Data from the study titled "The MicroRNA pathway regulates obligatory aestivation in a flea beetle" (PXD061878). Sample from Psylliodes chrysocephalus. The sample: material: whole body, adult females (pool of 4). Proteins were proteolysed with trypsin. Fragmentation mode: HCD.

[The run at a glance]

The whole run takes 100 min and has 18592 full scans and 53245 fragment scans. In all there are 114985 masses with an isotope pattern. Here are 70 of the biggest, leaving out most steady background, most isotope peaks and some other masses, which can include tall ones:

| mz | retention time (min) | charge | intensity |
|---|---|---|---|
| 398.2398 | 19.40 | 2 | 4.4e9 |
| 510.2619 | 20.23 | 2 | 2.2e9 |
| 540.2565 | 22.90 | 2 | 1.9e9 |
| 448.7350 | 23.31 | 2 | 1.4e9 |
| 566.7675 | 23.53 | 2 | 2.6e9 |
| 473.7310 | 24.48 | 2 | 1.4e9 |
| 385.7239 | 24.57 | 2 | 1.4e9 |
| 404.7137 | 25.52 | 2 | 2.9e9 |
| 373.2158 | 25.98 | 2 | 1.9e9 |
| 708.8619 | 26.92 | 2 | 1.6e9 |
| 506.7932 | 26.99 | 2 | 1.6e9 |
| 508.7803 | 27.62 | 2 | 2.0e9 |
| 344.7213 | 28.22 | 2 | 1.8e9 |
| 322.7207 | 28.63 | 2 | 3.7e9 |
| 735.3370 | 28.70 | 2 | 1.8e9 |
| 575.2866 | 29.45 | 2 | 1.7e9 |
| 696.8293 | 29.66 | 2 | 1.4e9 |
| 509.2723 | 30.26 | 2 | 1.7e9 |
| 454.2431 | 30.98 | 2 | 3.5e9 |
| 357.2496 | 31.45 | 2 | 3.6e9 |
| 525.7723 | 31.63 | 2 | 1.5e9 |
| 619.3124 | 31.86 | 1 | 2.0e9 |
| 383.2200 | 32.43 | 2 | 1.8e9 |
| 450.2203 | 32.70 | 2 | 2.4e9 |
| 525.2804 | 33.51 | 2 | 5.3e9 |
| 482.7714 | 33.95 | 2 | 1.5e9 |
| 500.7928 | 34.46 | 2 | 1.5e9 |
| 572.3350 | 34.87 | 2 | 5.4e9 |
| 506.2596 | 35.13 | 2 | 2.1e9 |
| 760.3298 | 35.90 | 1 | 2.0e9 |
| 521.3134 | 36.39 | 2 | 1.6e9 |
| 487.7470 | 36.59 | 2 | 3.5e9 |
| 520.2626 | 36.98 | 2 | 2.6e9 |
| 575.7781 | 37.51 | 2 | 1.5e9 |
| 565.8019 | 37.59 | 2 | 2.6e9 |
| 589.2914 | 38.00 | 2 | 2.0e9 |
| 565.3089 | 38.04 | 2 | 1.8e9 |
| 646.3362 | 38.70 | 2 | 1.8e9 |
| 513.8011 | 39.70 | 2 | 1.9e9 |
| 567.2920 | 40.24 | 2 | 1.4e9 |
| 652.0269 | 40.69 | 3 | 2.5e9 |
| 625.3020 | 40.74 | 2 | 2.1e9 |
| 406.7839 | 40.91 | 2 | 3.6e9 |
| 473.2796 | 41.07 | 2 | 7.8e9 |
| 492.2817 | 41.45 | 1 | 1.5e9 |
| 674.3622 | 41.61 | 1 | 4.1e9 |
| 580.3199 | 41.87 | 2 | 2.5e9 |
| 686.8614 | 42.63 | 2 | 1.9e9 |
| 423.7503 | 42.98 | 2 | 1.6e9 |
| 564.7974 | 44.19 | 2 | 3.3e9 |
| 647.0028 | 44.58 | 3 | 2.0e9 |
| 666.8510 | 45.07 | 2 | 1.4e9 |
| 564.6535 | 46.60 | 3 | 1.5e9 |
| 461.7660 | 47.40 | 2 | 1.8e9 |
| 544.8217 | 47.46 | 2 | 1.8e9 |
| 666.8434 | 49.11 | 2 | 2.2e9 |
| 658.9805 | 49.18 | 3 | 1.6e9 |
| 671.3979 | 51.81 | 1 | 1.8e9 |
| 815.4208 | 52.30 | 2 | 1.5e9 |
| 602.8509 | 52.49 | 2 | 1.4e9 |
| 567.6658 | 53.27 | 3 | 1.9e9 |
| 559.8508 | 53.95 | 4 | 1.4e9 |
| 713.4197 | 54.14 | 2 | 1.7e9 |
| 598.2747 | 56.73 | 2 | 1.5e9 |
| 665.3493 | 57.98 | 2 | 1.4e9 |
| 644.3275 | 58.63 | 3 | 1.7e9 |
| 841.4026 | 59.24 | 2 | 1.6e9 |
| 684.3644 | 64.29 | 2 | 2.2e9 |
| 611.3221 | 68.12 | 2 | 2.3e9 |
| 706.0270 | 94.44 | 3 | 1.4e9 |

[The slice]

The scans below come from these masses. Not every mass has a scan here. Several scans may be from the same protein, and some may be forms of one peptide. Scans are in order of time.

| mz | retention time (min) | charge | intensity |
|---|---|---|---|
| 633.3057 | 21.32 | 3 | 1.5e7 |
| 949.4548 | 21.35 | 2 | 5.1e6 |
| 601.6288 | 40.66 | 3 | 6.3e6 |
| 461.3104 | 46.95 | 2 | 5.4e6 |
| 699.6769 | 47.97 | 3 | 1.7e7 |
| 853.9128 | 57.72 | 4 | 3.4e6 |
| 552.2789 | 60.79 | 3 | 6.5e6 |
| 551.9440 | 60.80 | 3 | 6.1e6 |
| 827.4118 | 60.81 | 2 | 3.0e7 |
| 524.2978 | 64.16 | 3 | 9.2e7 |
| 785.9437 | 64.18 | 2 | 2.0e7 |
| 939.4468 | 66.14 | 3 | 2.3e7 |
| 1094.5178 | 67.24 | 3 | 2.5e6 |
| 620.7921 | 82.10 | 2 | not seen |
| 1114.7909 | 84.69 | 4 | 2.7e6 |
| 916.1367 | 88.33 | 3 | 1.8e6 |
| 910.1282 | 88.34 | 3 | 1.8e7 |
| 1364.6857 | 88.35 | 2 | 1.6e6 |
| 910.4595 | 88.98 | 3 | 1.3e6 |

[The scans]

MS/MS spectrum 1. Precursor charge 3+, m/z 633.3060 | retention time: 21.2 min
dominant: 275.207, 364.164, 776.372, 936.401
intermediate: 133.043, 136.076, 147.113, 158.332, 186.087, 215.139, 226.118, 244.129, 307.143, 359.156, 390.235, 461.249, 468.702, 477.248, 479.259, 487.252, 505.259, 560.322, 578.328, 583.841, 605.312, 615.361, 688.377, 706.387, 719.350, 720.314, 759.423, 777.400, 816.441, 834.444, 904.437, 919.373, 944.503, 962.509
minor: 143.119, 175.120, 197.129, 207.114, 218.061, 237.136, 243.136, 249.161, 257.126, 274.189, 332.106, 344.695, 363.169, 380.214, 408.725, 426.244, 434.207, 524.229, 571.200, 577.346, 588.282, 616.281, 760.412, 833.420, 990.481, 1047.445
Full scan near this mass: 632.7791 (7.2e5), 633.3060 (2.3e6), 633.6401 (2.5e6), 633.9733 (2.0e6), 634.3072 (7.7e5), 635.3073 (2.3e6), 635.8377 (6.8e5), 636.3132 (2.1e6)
Potential peptides: {"EIVHVQAGQC(+57.02)GNQIGC(+57.02)K": "confident, 99%"}
Protein: Tubulin beta chain (PSYICH_LOCUS1766, A0A9P0CFZ7)
Peak labels: immonium C(cam) = 133.043 | y1+ = 147.113 | internal GQ = 186.087 | a2+ = 215.139 | internal C(+57.02)G = 218.061 | internal VH = 237.136 | b2+ = 243.136 | internal QAG = 257.126 | y2+ = 307.143 | b6-H2O++ = 344.695 | y3+ = 364.164 | b7-H2O++ = 380.214 | b8-H2O++ = 408.725 | b4-H2O+ = 461.249 | y8++ = 468.702 | y4+ = 477.248 | b4+ = 479.259 | b5-H2O+ = 560.322 | b5+ = 578.328 | y5-NH3+ = 588.282 | y5+ = 605.312 | b6-H2O+ = 688.377 | b6+ = 706.387 | y6+ = 719.350 | y7+ = 776.372 | b8-H2O+ = 816.441 | b8+ = 834.444 | y8-NH3+ = 919.373 | y8+ = 936.401 | b9-H2O+ = 944.503 | b9+ = 962.509

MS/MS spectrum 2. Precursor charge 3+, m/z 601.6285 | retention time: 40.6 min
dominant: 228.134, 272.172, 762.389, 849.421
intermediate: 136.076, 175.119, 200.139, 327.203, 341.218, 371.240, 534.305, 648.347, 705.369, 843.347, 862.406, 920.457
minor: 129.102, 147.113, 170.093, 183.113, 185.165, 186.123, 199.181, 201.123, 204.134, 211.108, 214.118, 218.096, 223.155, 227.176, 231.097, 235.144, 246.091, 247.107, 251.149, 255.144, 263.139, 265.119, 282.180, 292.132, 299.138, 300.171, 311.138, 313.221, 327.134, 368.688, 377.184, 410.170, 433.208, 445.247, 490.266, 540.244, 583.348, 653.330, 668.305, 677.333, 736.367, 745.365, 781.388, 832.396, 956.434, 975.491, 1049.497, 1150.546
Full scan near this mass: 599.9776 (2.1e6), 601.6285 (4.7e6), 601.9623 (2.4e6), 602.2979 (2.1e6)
Potential peptides: {"INVYYTEASGGNYVPR": "confident, 99%"}
Protein: Tubulin beta chain (PSYICH_LOCUS1766, A0A9P0CFZ7)
Peak labels: immonium Y = 136.076 | y1+ = 175.119 | y3++ = 186.123 | a2+ = 200.139 | b2-NH3+ = 211.108 | internal NV = 214.118 | b2+ = 228.134 | internal TE = 231.097 | internal VY-CO = 235.144 | internal YT-H2O = 247.107 | y2-NH3+ = 255.144 | internal VY = 263.139 | internal YT = 265.119 | y2+ = 272.172 | internal YY-CO = 299.138 | internal YY = 327.134 | b3+ = 327.203 | y3+ = 371.240 | internal NVY = 377.184 | b4+ = 490.266 | y4+ = 534.305 | internal NVYY = 540.244 | y5+ = 648.347 | b5+ = 653.330 | y6+ = 705.369 | b6-H2O+ = 736.367 | y7-NH3+ = 745.365 | y7+ = 762.389 | y8-NH3+ = 832.396 | y8+ = 849.421 | y9+ = 920.457 | y10+ = 1049.497 | y11+ = 1150.546

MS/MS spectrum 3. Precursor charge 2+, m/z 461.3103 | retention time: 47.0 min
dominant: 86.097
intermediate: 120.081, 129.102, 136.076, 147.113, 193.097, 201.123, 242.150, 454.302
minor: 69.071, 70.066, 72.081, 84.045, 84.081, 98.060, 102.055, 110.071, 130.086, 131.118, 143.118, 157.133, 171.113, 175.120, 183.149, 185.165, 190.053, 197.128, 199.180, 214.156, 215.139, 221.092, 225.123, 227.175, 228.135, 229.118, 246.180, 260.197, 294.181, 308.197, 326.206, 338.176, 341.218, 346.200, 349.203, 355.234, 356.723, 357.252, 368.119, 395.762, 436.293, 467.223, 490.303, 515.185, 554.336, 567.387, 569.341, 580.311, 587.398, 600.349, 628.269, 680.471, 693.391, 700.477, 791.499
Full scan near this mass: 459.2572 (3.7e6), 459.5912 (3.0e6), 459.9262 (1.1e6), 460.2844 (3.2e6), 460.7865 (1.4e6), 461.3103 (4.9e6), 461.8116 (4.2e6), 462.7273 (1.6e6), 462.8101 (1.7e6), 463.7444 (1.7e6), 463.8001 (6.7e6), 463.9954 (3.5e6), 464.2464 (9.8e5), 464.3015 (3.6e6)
Potential peptides: {"IQILPPLK": "confident, 99%"}
Protein: Synembryn-A (PSYICH_LOCUS5671, A0A9P0CQT9)
Peak labels: immonium P = 70.066 | immonium Q-NH3 = 84.045 | immonium K-NH3 = 84.081 | immonium L/I = 86.097 | y1-H2O+ = 129.102 | y1-NH3+ = 130.086 | y1+ = 147.113 | internal IL-CO = 199.180 | a2+ = 214.156 | b2-NH3+ = 225.123 | internal IL = 227.175 | b2+ = 242.150 | y2+ = 260.197 | internal LPP = 308.197 | b3+ = 355.234 | y3+ = 357.252 | y4-H2O+ = 436.293 | y4+ = 454.302 | y5+ = 567.387 | y6+ = 680.471 | y7-NH3+ = 791.499

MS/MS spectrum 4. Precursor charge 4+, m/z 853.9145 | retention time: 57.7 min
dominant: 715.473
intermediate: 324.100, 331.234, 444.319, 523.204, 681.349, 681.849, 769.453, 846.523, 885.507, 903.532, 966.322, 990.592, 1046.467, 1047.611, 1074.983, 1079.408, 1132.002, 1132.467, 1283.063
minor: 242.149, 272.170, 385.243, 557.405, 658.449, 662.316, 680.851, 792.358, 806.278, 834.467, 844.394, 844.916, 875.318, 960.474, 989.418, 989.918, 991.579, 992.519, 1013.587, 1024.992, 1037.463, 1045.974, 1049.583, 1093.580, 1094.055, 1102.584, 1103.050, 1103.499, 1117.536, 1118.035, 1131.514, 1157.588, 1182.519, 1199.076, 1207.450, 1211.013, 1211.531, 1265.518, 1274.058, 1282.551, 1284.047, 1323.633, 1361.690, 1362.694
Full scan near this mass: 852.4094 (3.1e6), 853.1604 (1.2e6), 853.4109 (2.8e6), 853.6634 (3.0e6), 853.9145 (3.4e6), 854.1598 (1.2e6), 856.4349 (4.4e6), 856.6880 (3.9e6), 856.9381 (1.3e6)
Potential peptides: {"KESEGC(+57.02)DC(+57.02)LQGFQLTHSLGGGTGSGMGTLLIAK picked at isotope +3": "tentative, 55%", "KESEGC(+57.02)DC(+57.02)LQGFQ(+0.98)LTHSLGGGTGSGMGTLLIAK picked at isotope +2": "doubtful, 30%", "KESEGC(+57.02)DC(+57.02)LQ(+0.98)GFQLTHSLGGGTGSGMGTLLIAK picked at isotope +2": "doubtful, 5%"}
Protein: Tubulin beta chain (PSYICH_LOCUS1766, A0A9P0CFZ7)
Peak labels for the leading candidate: internal LQ = 242.149 | y3+ = 331.234 | internal GTLL = 385.243 | y4+ = 444.319 | y5+ = 557.405 | y6+ = 658.449 | y7+ = 715.473 | y8+ = 846.523 | y9-H2O+ = 885.507 | y9+ = 903.532 | y28+++ = 960.474 | b8+ = 966.322 | b17++ = 989.418 | b17++ isotope = 989.918 | b18-NH3++ = 1037.463 | b18++ = 1045.974 | b18++ isotope = 1046.467 | b9+ = 1079.408 | y23-NH3++ = 1093.580 | b21++ = 1131.514 | y24-NH3++ = 1157.588 | b10+ = 1207.450 | b25-NH3++ = 1274.058 | b25++ = 1282.551 | b25++ isotope = 1283.063

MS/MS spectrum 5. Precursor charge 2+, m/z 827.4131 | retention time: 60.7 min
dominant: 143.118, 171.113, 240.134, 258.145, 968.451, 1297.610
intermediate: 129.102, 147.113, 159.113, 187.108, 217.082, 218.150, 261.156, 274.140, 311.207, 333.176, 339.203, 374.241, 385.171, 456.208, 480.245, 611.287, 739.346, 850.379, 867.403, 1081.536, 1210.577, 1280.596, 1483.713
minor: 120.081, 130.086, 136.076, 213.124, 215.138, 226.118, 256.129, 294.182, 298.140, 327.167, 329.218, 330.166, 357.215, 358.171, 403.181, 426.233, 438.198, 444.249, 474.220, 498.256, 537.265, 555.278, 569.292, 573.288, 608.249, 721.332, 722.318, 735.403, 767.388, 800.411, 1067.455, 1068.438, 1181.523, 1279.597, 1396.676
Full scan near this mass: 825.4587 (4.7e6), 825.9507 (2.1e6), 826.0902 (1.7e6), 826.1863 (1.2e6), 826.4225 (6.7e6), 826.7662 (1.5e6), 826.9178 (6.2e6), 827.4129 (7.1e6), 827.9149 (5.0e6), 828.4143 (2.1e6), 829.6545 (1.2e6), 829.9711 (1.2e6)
Potential peptides: {"AVSVSEITQQMFDAK": "confident, 99%"}
Protein: Tubulin beta chain (PSYICH_LOCUS1766, A0A9P0CFZ7)
Peak labels: immonium F = 120.081 | y1-H2O+ = 129.102 | y1-NH3+ = 130.086 | a2+ = 143.118 | y1+ = 147.113 | internal VS-CO = 159.113 | b2+ = 171.113 | internal VS = 187.108 | internal IT = 215.138 | internal SE = 217.082 | y2+ = 218.150 | b3-H2O+ = 240.134 | internal SVS-H2O = 256.129 | b3+ = 258.145 | internal SVS = 274.140 | a4+ = 329.218 | internal SEI = 330.166 | y3+ = 333.176 | b4-H2O+ = 339.203 | b4+ = 357.215 | internal TQQ = 358.171 | internal SVSE = 403.181 | b5-H2O+ = 426.233 | b5+ = 444.249 | y4+ = 480.245 | b6-H2O+ = 555.278 | b6+ = 573.288 | y5+ = 611.287 | y6-H2O+ = 721.332 | y6-NH3+ = 722.318 | y6+ = 739.346 | y7-NH3+ = 850.379 | y7+ = 867.403 | y8+ = 968.451 | y9+ = 1081.536 | y10+ = 1210.577 | y11-H2O+ = 1279.597 | y11+ = 1297.610 | y12+ = 1396.676 | y13+ = 1483.713

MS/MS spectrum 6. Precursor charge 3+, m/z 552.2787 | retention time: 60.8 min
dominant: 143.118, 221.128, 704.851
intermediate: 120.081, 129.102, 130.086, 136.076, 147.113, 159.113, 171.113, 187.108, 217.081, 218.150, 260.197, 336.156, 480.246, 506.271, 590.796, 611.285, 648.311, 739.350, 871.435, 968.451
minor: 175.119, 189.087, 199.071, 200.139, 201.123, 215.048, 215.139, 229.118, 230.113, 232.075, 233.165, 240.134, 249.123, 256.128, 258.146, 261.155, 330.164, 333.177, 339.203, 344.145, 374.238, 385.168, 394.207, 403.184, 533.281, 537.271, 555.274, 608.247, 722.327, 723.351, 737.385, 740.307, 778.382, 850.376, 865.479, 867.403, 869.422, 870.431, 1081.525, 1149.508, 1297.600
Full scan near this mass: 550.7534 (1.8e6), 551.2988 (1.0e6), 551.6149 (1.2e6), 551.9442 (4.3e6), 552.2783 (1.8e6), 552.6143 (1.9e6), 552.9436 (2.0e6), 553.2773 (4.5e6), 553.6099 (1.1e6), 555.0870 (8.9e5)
Potential peptides: {"AVSVSEITQQMFDAK picked at isotope +1": "confident, 99%"}
Protein: Tubulin beta chain (PSYICH_LOCUS1766, A0A9P0CFZ7)
Peak labels: immonium F = 120.081 | y1-H2O+ = 129.102 | y1-NH3+ = 130.086 | a2+ = 143.118 | y1+ = 147.113 | internal VS-CO = 159.113 | b2+ = 171.113 | internal VS = 187.108 | internal SE-CO = 189.087 | internal SE-H2O = 199.071 | y2-H2O+ = 200.139 | y2-NH3+ = 201.123 | internal IT = 215.139 | internal SE = 217.081 | y2+ = 218.150 | internal TQ = 230.113 | b3-H2O+ = 240.134 | b3+ = 258.146 | internal SEI = 330.164 | y3+ = 333.177 | b4-H2O+ = 339.203 | internal SVSE = 403.184 | y4+ = 480.246 | b6-H2O+ = 555.274 | y5+ = 611.285 | y6+ = 739.350 | y7-NH3+ = 850.376 | y7+ = 867.403 | y8+ = 968.451 | y9+ = 1081.525 | y11+ = 1297.600

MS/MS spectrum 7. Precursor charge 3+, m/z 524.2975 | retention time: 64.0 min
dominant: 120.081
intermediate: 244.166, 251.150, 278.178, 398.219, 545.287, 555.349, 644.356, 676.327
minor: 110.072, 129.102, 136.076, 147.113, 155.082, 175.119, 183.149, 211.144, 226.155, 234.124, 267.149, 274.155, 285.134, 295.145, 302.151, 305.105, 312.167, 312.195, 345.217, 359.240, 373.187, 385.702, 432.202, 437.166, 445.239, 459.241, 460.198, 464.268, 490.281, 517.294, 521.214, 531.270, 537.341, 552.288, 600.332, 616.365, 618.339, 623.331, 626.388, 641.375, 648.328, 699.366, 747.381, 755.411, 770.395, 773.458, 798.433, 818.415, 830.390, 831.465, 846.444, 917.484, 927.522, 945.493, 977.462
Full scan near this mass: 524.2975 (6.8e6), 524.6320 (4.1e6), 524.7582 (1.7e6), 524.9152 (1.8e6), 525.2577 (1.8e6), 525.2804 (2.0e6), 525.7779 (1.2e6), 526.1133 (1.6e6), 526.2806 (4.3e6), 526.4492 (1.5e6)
Potential peptides: {"LHFFVPGFAPLTPK": "confident, 99%"}
Protein: Tubulin beta chain (PSYICH_LOCUS1766, A0A9P0CFZ7)
Peak labels: immonium H = 110.072 | immonium F = 120.081 | y1-H2O+ = 129.102 | y1+ = 147.113 | internal PG = 155.082 | internal PL-CO = 183.149 | internal PL = 211.144 | y2-H2O+ = 226.155 | y2+ = 244.166 | b2+ = 251.150 | internal FF-CO = 267.149 | y5++ = 278.178 | internal HF = 285.134 | internal FF = 295.145 | internal PGF = 302.151 | y3+ = 345.217 | internal PGFA = 373.187 | b3+ = 398.219 | internal HFF = 432.202 | y9++ = 464.268 | a4+ = 517.294 | internal HFFV = 531.270 | y5-H2O+ = 537.341 | b4+ = 545.287 | y5+ = 555.349 | y6+ = 626.388 | b5+ = 644.356 | y7+ = 773.458 | b7+ = 798.433 | y9+ = 927.522 | b8+ = 945.493
Probable second peptide in the scan: C(+57.02)GGFVYAAEQMLAR, charge 3, m/z 524.92; its peaks: y1+ = 175.119 | y3+ = 359.240 | y4+ = 490.281 | b5+ = 521.214 | y5+ = 618.339 | y6+ = 747.381 | y7+ = 818.415

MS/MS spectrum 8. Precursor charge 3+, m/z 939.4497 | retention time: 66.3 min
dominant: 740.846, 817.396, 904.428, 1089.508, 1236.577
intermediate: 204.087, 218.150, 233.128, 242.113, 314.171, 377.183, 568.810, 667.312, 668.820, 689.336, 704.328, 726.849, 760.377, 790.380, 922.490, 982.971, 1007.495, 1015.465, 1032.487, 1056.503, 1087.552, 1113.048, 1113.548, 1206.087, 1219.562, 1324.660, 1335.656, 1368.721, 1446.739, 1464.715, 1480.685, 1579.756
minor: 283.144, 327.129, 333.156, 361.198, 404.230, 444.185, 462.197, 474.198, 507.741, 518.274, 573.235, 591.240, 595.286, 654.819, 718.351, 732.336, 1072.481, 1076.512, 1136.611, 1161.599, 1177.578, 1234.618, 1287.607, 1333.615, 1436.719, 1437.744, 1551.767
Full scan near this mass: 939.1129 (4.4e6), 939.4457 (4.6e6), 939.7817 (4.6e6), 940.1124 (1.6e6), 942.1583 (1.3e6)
Potential peptides: {"SGPYGELFRPDNFVFGQSGAGNNWAK picked at isotope +1": "confident, 99%"}
Protein: Tubulin beta chain (PSYICH_LOCUS1766, A0A9P0CFZ7)
Peak labels: y2+ = 218.150 | b3+ = 242.113 | internal PDN = 327.129 | internal FGQ = 333.156 | y3+ = 404.230 | b5-H2O+ = 444.185 | b5+ = 462.197 | internal PDNF = 474.198 | y10-H2O++ = 507.741 | y4+ = 518.274 | b6-H2O+ = 573.235 | b6+ = 591.240 | b12++ = 667.312 | y6+ = 689.336 | b7+ = 704.328 | b13-NH3++ = 732.336 | b13++ = 740.846 | y7+ = 760.377 | b14++ = 790.380 | y8+ = 817.396 | y9+ = 904.428 | y18++ = 982.971 | b9+ = 1007.495 | y10-NH3+ = 1015.465 | y10+ = 1032.487 | y19++ = 1056.503 | y11-NH3+ = 1072.481 | y11+ = 1089.508 | y20++ = 1113.048 | y20++ isotope = 1113.548 | y21++ = 1177.578 | y22++ = 1206.087 | y12+ = 1236.577 | y23++ = 1287.607 | b12+ = 1333.615 | y13+ = 1335.656 | y14-H2O+ = 1464.715 | b13+ = 1480.685 | a14+ = 1551.767 | b14+ = 1579.756

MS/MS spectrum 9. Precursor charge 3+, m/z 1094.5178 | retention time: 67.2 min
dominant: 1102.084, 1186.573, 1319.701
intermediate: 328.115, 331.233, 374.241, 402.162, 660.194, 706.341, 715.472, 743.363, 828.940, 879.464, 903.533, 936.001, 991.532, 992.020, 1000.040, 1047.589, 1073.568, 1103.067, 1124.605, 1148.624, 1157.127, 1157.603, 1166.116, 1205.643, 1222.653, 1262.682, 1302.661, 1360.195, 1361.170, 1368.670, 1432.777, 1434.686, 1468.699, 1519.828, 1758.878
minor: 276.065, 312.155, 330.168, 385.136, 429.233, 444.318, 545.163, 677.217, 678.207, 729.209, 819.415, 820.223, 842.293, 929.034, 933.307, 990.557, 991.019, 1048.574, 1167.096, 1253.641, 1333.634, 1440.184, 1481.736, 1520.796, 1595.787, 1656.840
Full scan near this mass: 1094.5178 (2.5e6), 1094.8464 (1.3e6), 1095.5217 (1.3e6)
Potential peptides: {"ESEGC(+57.02)DC(+57.02)LQGFQLTHSLGGGTGSGMGTLLIAK": "confident, 99%"}
Protein: Tubulin beta chain (PSYICH_LOCUS1766, A0A9P0CFZ7)
Peak labels: internal C(+57.02)D = 276.065 | b3-H2O+ = 328.115 | y3+ = 331.233 | b4-H2O+ = 385.136 | y4+ = 444.318 | b5-H2O+ = 545.163 | b6-H2O+ = 660.194 | b6+ = 678.207 | y7+ = 715.472 | b7-H2O+ = 820.223 | y18++ = 828.940 | y19++ = 879.464 | y9+ = 903.533 | b8-H2O+ = 933.307 | y20++ = 936.001 | y10+ = 990.557 | y21-H2O++ = 991.019 | y21-NH3++ = 991.532 | y21++ = 1000.040 | y11+ = 1047.589 | y22++ = 1073.568 | y23++ = 1102.084 | y12+ = 1148.624 | y24-H2O++ = 1157.127 | y24-NH3++ = 1157.603 | y24++ = 1166.116 | y13+ = 1205.643 | y25++ = 1222.653 | y14+ = 1262.682 | y26++ = 1302.661 | y15+ = 1319.701 | y27++ = 1360.195 | y16+ = 1432.777 | y28++ = 1440.184 | y29++ = 1468.699 | y17+ = 1519.828

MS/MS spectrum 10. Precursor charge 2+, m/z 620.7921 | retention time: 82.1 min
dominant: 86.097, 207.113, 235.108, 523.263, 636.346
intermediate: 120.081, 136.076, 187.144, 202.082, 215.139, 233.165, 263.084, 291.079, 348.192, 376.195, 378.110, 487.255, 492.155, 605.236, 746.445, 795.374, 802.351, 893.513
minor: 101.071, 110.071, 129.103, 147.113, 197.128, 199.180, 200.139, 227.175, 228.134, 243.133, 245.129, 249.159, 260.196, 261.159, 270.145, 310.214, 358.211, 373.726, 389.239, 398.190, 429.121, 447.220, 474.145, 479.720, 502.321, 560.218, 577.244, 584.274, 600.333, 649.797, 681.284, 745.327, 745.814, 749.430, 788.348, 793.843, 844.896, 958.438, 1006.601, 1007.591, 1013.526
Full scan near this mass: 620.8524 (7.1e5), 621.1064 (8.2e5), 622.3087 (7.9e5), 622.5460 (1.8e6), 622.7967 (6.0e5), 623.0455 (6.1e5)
Potential peptides: {"C(+39.99)FSNILFNSR": "leaning, 75%", "something else": "doubtful, 25%"}
Protein: Synembryn-A (PSYICH_LOCUS5671, A0A9P0CQT9), if the peptide is right
Peak labels: immonium L/I = 86.097 | immonium F = 120.081 | a2+ = 263.084 | b2+ = 291.079 | y3+ = 376.195 | b3+ = 378.110 | b4-H2O+ = 474.145 | b4+ = 492.155 | y4+ = 523.263 | a5+ = 577.244 | b5+ = 605.236 | y5+ = 636.346 | y6+ = 749.430

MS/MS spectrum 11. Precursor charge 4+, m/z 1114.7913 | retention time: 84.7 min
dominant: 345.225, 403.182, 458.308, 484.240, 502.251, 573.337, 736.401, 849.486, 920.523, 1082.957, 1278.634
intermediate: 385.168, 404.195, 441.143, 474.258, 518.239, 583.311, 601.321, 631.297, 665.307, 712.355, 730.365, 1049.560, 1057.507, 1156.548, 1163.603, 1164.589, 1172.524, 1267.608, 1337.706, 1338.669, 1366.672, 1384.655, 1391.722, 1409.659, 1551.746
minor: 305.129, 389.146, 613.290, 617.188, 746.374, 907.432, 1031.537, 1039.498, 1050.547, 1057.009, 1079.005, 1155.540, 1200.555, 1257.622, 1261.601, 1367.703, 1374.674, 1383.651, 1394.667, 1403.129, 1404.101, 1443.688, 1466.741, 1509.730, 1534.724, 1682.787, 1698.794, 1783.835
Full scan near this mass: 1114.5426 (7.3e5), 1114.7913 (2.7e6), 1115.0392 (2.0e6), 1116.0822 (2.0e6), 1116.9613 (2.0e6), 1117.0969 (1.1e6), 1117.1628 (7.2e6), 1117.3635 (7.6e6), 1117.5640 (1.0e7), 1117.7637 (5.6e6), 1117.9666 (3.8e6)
Potential peptides: {"VSDTVVEPYNATLSVHQLIENTDETFC(+57.02)IDNEALYDIGIR picked at isotope +2": "leaning, 80%", "something else": "doubtful, 20%"}
Protein: Tubulin beta chain (PSYICH_LOCUS1766, A0A9P0CFZ7), if the peptide is right
Peak labels: y3+ = 345.225 | b4-H2O+ = 385.168 | internal C(+57.02)ID = 389.146 | b4+ = 403.182 | y4+ = 458.308 | a5+ = 474.258 | b5-H2O+ = 484.240 | b5+ = 502.251 | y5+ = 573.337 | b6-H2O+ = 583.311 | b6+ = 601.321 | y11-NH3++ = 631.297 | b7-H2O+ = 712.355 | b7+ = 730.365 | y6+ = 736.401 | y7+ = 849.486 | y8+ = 920.523 | y9+ = 1049.560 | y10+ = 1163.603 | y11-NH3+ = 1261.601 | y11+ = 1278.634 | y12-NH3+ = 1374.674 | y12+ = 1391.722 | b26-NH3++ = 1443.688 | y13-NH3+ = 1534.724 | y13+ = 1551.746 | y14+ = 1698.794

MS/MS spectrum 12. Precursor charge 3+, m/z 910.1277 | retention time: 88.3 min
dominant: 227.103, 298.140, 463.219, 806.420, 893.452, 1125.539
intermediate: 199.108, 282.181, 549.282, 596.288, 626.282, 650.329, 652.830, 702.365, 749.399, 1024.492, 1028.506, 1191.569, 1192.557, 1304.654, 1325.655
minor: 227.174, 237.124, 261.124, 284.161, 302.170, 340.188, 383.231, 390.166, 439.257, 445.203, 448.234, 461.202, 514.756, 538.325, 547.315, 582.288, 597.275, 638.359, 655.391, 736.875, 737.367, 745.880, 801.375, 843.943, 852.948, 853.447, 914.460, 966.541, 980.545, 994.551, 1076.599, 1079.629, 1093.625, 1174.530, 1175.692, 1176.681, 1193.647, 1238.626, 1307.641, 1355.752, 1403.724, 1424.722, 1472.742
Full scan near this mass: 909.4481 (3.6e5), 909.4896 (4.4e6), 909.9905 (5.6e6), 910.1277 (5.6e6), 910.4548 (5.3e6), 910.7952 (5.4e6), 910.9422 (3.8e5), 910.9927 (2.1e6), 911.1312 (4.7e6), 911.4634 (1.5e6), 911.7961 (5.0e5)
Potential peptides: {"IPAPSYGDLNYLVSLTMSGVTTC(+57.02)LR": "confident, 98%"}
Protein: Tubulin beta chain (PSYICH_LOCUS1766, A0A9P0CFZ7)
Peak labels: b3+ = 282.181 | internal SLT-H2O = 284.161 | internal SLT = 302.170 | y3+ = 448.234 | y4+ = 549.282 | y5+ = 650.329 | y6+ = 749.399 | b8+ = 801.375 | y7+ = 806.420 | y8+ = 893.452 | b9+ = 914.460 | y9+ = 1024.492 | b10+ = 1028.506 | y10+ = 1125.539 | b11+ = 1191.569 | y11+ = 1238.626 | b12+ = 1304.654 | y12-H2O+ = 1307.641 | y12+ = 1325.655 | b13+ = 1403.724 | y13+ = 1424.722 | b14-H2O+ = 1472.742

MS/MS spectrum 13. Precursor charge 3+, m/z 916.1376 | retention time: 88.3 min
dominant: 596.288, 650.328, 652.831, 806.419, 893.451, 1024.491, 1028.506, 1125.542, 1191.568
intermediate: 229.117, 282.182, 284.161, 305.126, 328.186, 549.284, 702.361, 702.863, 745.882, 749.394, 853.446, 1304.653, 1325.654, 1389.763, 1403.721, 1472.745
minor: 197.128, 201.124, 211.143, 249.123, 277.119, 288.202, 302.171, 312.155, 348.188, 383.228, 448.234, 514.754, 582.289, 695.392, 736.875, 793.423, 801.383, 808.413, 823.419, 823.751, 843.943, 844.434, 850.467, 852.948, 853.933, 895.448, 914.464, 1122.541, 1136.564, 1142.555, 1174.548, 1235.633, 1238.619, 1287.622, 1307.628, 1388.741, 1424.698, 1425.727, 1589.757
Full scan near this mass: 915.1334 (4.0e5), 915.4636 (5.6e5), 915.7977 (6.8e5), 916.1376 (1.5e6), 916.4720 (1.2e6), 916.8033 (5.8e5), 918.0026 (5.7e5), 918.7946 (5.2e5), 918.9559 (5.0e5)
Potential peptides: {"IPAPSYGDLNYLVSLTM(+15.99)SGVTTC(+57.02)LR picked at isotope +2": "fairly confident, 85%", "PIAPSYGDLNYLVSLTM(+15.99)SGVTTC(+57.02)LR picked at isotope +2": "doubtful, 5%"}
Protein: Tubulin beta chain (PSYICH_LOCUS1766, A0A9P0CFZ7)
Peak labels for the leading candidate: internal SL = 201.124 | b2+ = 211.143 | internal DL = 229.117 | b3+ = 282.182 | internal SLT-H2O = 284.161 | y2+ = 288.202 | internal SLT = 302.171 | y3+ = 448.234 | y4+ = 549.284 | y5+ = 650.328 | y6+ = 749.394 | b8+ = 801.383 | y7+ = 806.419 | y8+ = 893.451 | b9+ = 914.464 | b10+ = 1028.506 | b11-NH3+ = 1174.548 | b11+ = 1191.568 | b12-NH3+ = 1287.622 | b12+ = 1304.653 | y24-NH3++ = 1307.628 | b13+ = 1403.721 | b14-H2O+ = 1472.745

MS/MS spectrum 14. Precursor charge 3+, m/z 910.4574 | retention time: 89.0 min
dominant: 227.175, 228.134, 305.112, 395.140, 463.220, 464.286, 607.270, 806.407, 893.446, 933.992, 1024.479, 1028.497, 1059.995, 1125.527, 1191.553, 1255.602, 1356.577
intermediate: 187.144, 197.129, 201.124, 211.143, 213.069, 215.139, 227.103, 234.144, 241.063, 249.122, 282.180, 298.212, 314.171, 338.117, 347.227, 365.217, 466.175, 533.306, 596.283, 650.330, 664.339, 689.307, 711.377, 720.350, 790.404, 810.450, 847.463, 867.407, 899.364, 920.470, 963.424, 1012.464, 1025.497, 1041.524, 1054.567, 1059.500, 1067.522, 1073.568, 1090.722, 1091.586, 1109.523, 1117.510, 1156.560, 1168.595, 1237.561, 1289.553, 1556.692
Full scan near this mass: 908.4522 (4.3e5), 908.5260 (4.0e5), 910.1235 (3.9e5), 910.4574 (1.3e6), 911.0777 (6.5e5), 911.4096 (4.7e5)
Potential peptides: {"IPAPSYGDLNYLVSLTMSGVTTC(+57.02)LR picked at isotope +1": "fairly confident, 90%"}
Protein: Tubulin beta chain (PSYICH_LOCUS1766, A0A9P0CFZ7)
Peak labels: b2+ = 211.143 | b3+ = 282.180 | y5+ = 650.330 | y7+ = 806.407 | y8+ = 893.446 | y9+ = 1024.479 | b10+ = 1028.497 | y19-H2O++ = 1041.524 | y10+ = 1125.527 | b11+ = 1191.553

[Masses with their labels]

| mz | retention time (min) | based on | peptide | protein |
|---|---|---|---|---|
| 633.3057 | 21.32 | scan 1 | EIVHVQAGQC(+57.02)GNQIGC(+57.02)K | Tubulin beta chain (A0A9P0CFZ7) |
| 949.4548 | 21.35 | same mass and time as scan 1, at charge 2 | EIVHVQAGQC(+57.02)GNQIGC(+57.02)K | Tubulin beta chain (A0A9P0CFZ7) |
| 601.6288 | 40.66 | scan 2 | INVYYTEASGGNYVPR | Tubulin beta chain (A0A9P0CFZ7) |
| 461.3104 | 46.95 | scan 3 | IQILPPLK | Synembryn-A (A0A9P0CQT9) |
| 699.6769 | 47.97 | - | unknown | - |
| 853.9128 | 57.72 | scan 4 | KESEGC(+57.02)DC(+57.02)LQGFQLTHSLGGGTGSGMGTLLIAK picked at isotope +3 (uncertain) | Tubulin beta chain (A0A9P0CFZ7) |
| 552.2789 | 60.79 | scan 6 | AVSVSEITQQMFDAK picked at isotope +1 | Tubulin beta chain (A0A9P0CFZ7) |
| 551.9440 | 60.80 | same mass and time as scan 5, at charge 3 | AVSVSEITQQMFDAK | Tubulin beta chain (A0A9P0CFZ7) |
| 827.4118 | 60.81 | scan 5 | AVSVSEITQQMFDAK | Tubulin beta chain (A0A9P0CFZ7) |
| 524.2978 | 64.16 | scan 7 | LHFFVPGFAPLTPK | Tubulin beta chain (A0A9P0CFZ7) |
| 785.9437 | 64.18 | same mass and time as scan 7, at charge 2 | LHFFVPGFAPLTPK | Tubulin beta chain (A0A9P0CFZ7) |
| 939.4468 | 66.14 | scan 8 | SGPYGELFRPDNFVFGQSGAGNNWAK picked at isotope +1 | Tubulin beta chain (A0A9P0CFZ7) |
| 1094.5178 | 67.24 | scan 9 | ESEGC(+57.02)DC(+57.02)LQGFQLTHSLGGGTGSGMGTLLIAK | Tubulin beta chain (A0A9P0CFZ7) |
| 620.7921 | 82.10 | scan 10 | C(+39.99)FSNILFNSR (uncertain) | Synembryn-A (A0A9P0CQT9), if the peptide is right |
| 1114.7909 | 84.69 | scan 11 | VSDTVVEPYNATLSVHQLIENTDETFC(+57.02)IDNEALYDIGIR picked at isotope +2 (uncertain) | Tubulin beta chain (A0A9P0CFZ7), if the peptide is right |
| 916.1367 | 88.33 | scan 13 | IPAPSYGDLNYLVSLTM(+15.99)SGVTTC(+57.02)LR picked at isotope +2 | Tubulin beta chain (A0A9P0CFZ7) |
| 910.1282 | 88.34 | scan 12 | IPAPSYGDLNYLVSLTMSGVTTC(+57.02)LR | Tubulin beta chain (A0A9P0CFZ7) |
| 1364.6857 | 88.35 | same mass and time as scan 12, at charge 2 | IPAPSYGDLNYLVSLTMSGVTTC(+57.02)LR | Tubulin beta chain (A0A9P0CFZ7) |
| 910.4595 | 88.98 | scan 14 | IPAPSYGDLNYLVSLTMSGVTTC(+57.02)LR picked at isotope +1 | Tubulin beta chain (A0A9P0CFZ7) |

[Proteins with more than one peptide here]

- Scans 1, 2, 4, 5, 6, 7, 8, 9, 12, 13 and 14: 8 peptides of Tubulin beta chain (PSYICH_LOCUS1766, A0A9P0CFZ7). These scans cover residues 3-19, 47-62, 78-103, 122-154, 217-241, 263-276 and 283-297 of its 449 residues. Scan 11 may belong here too.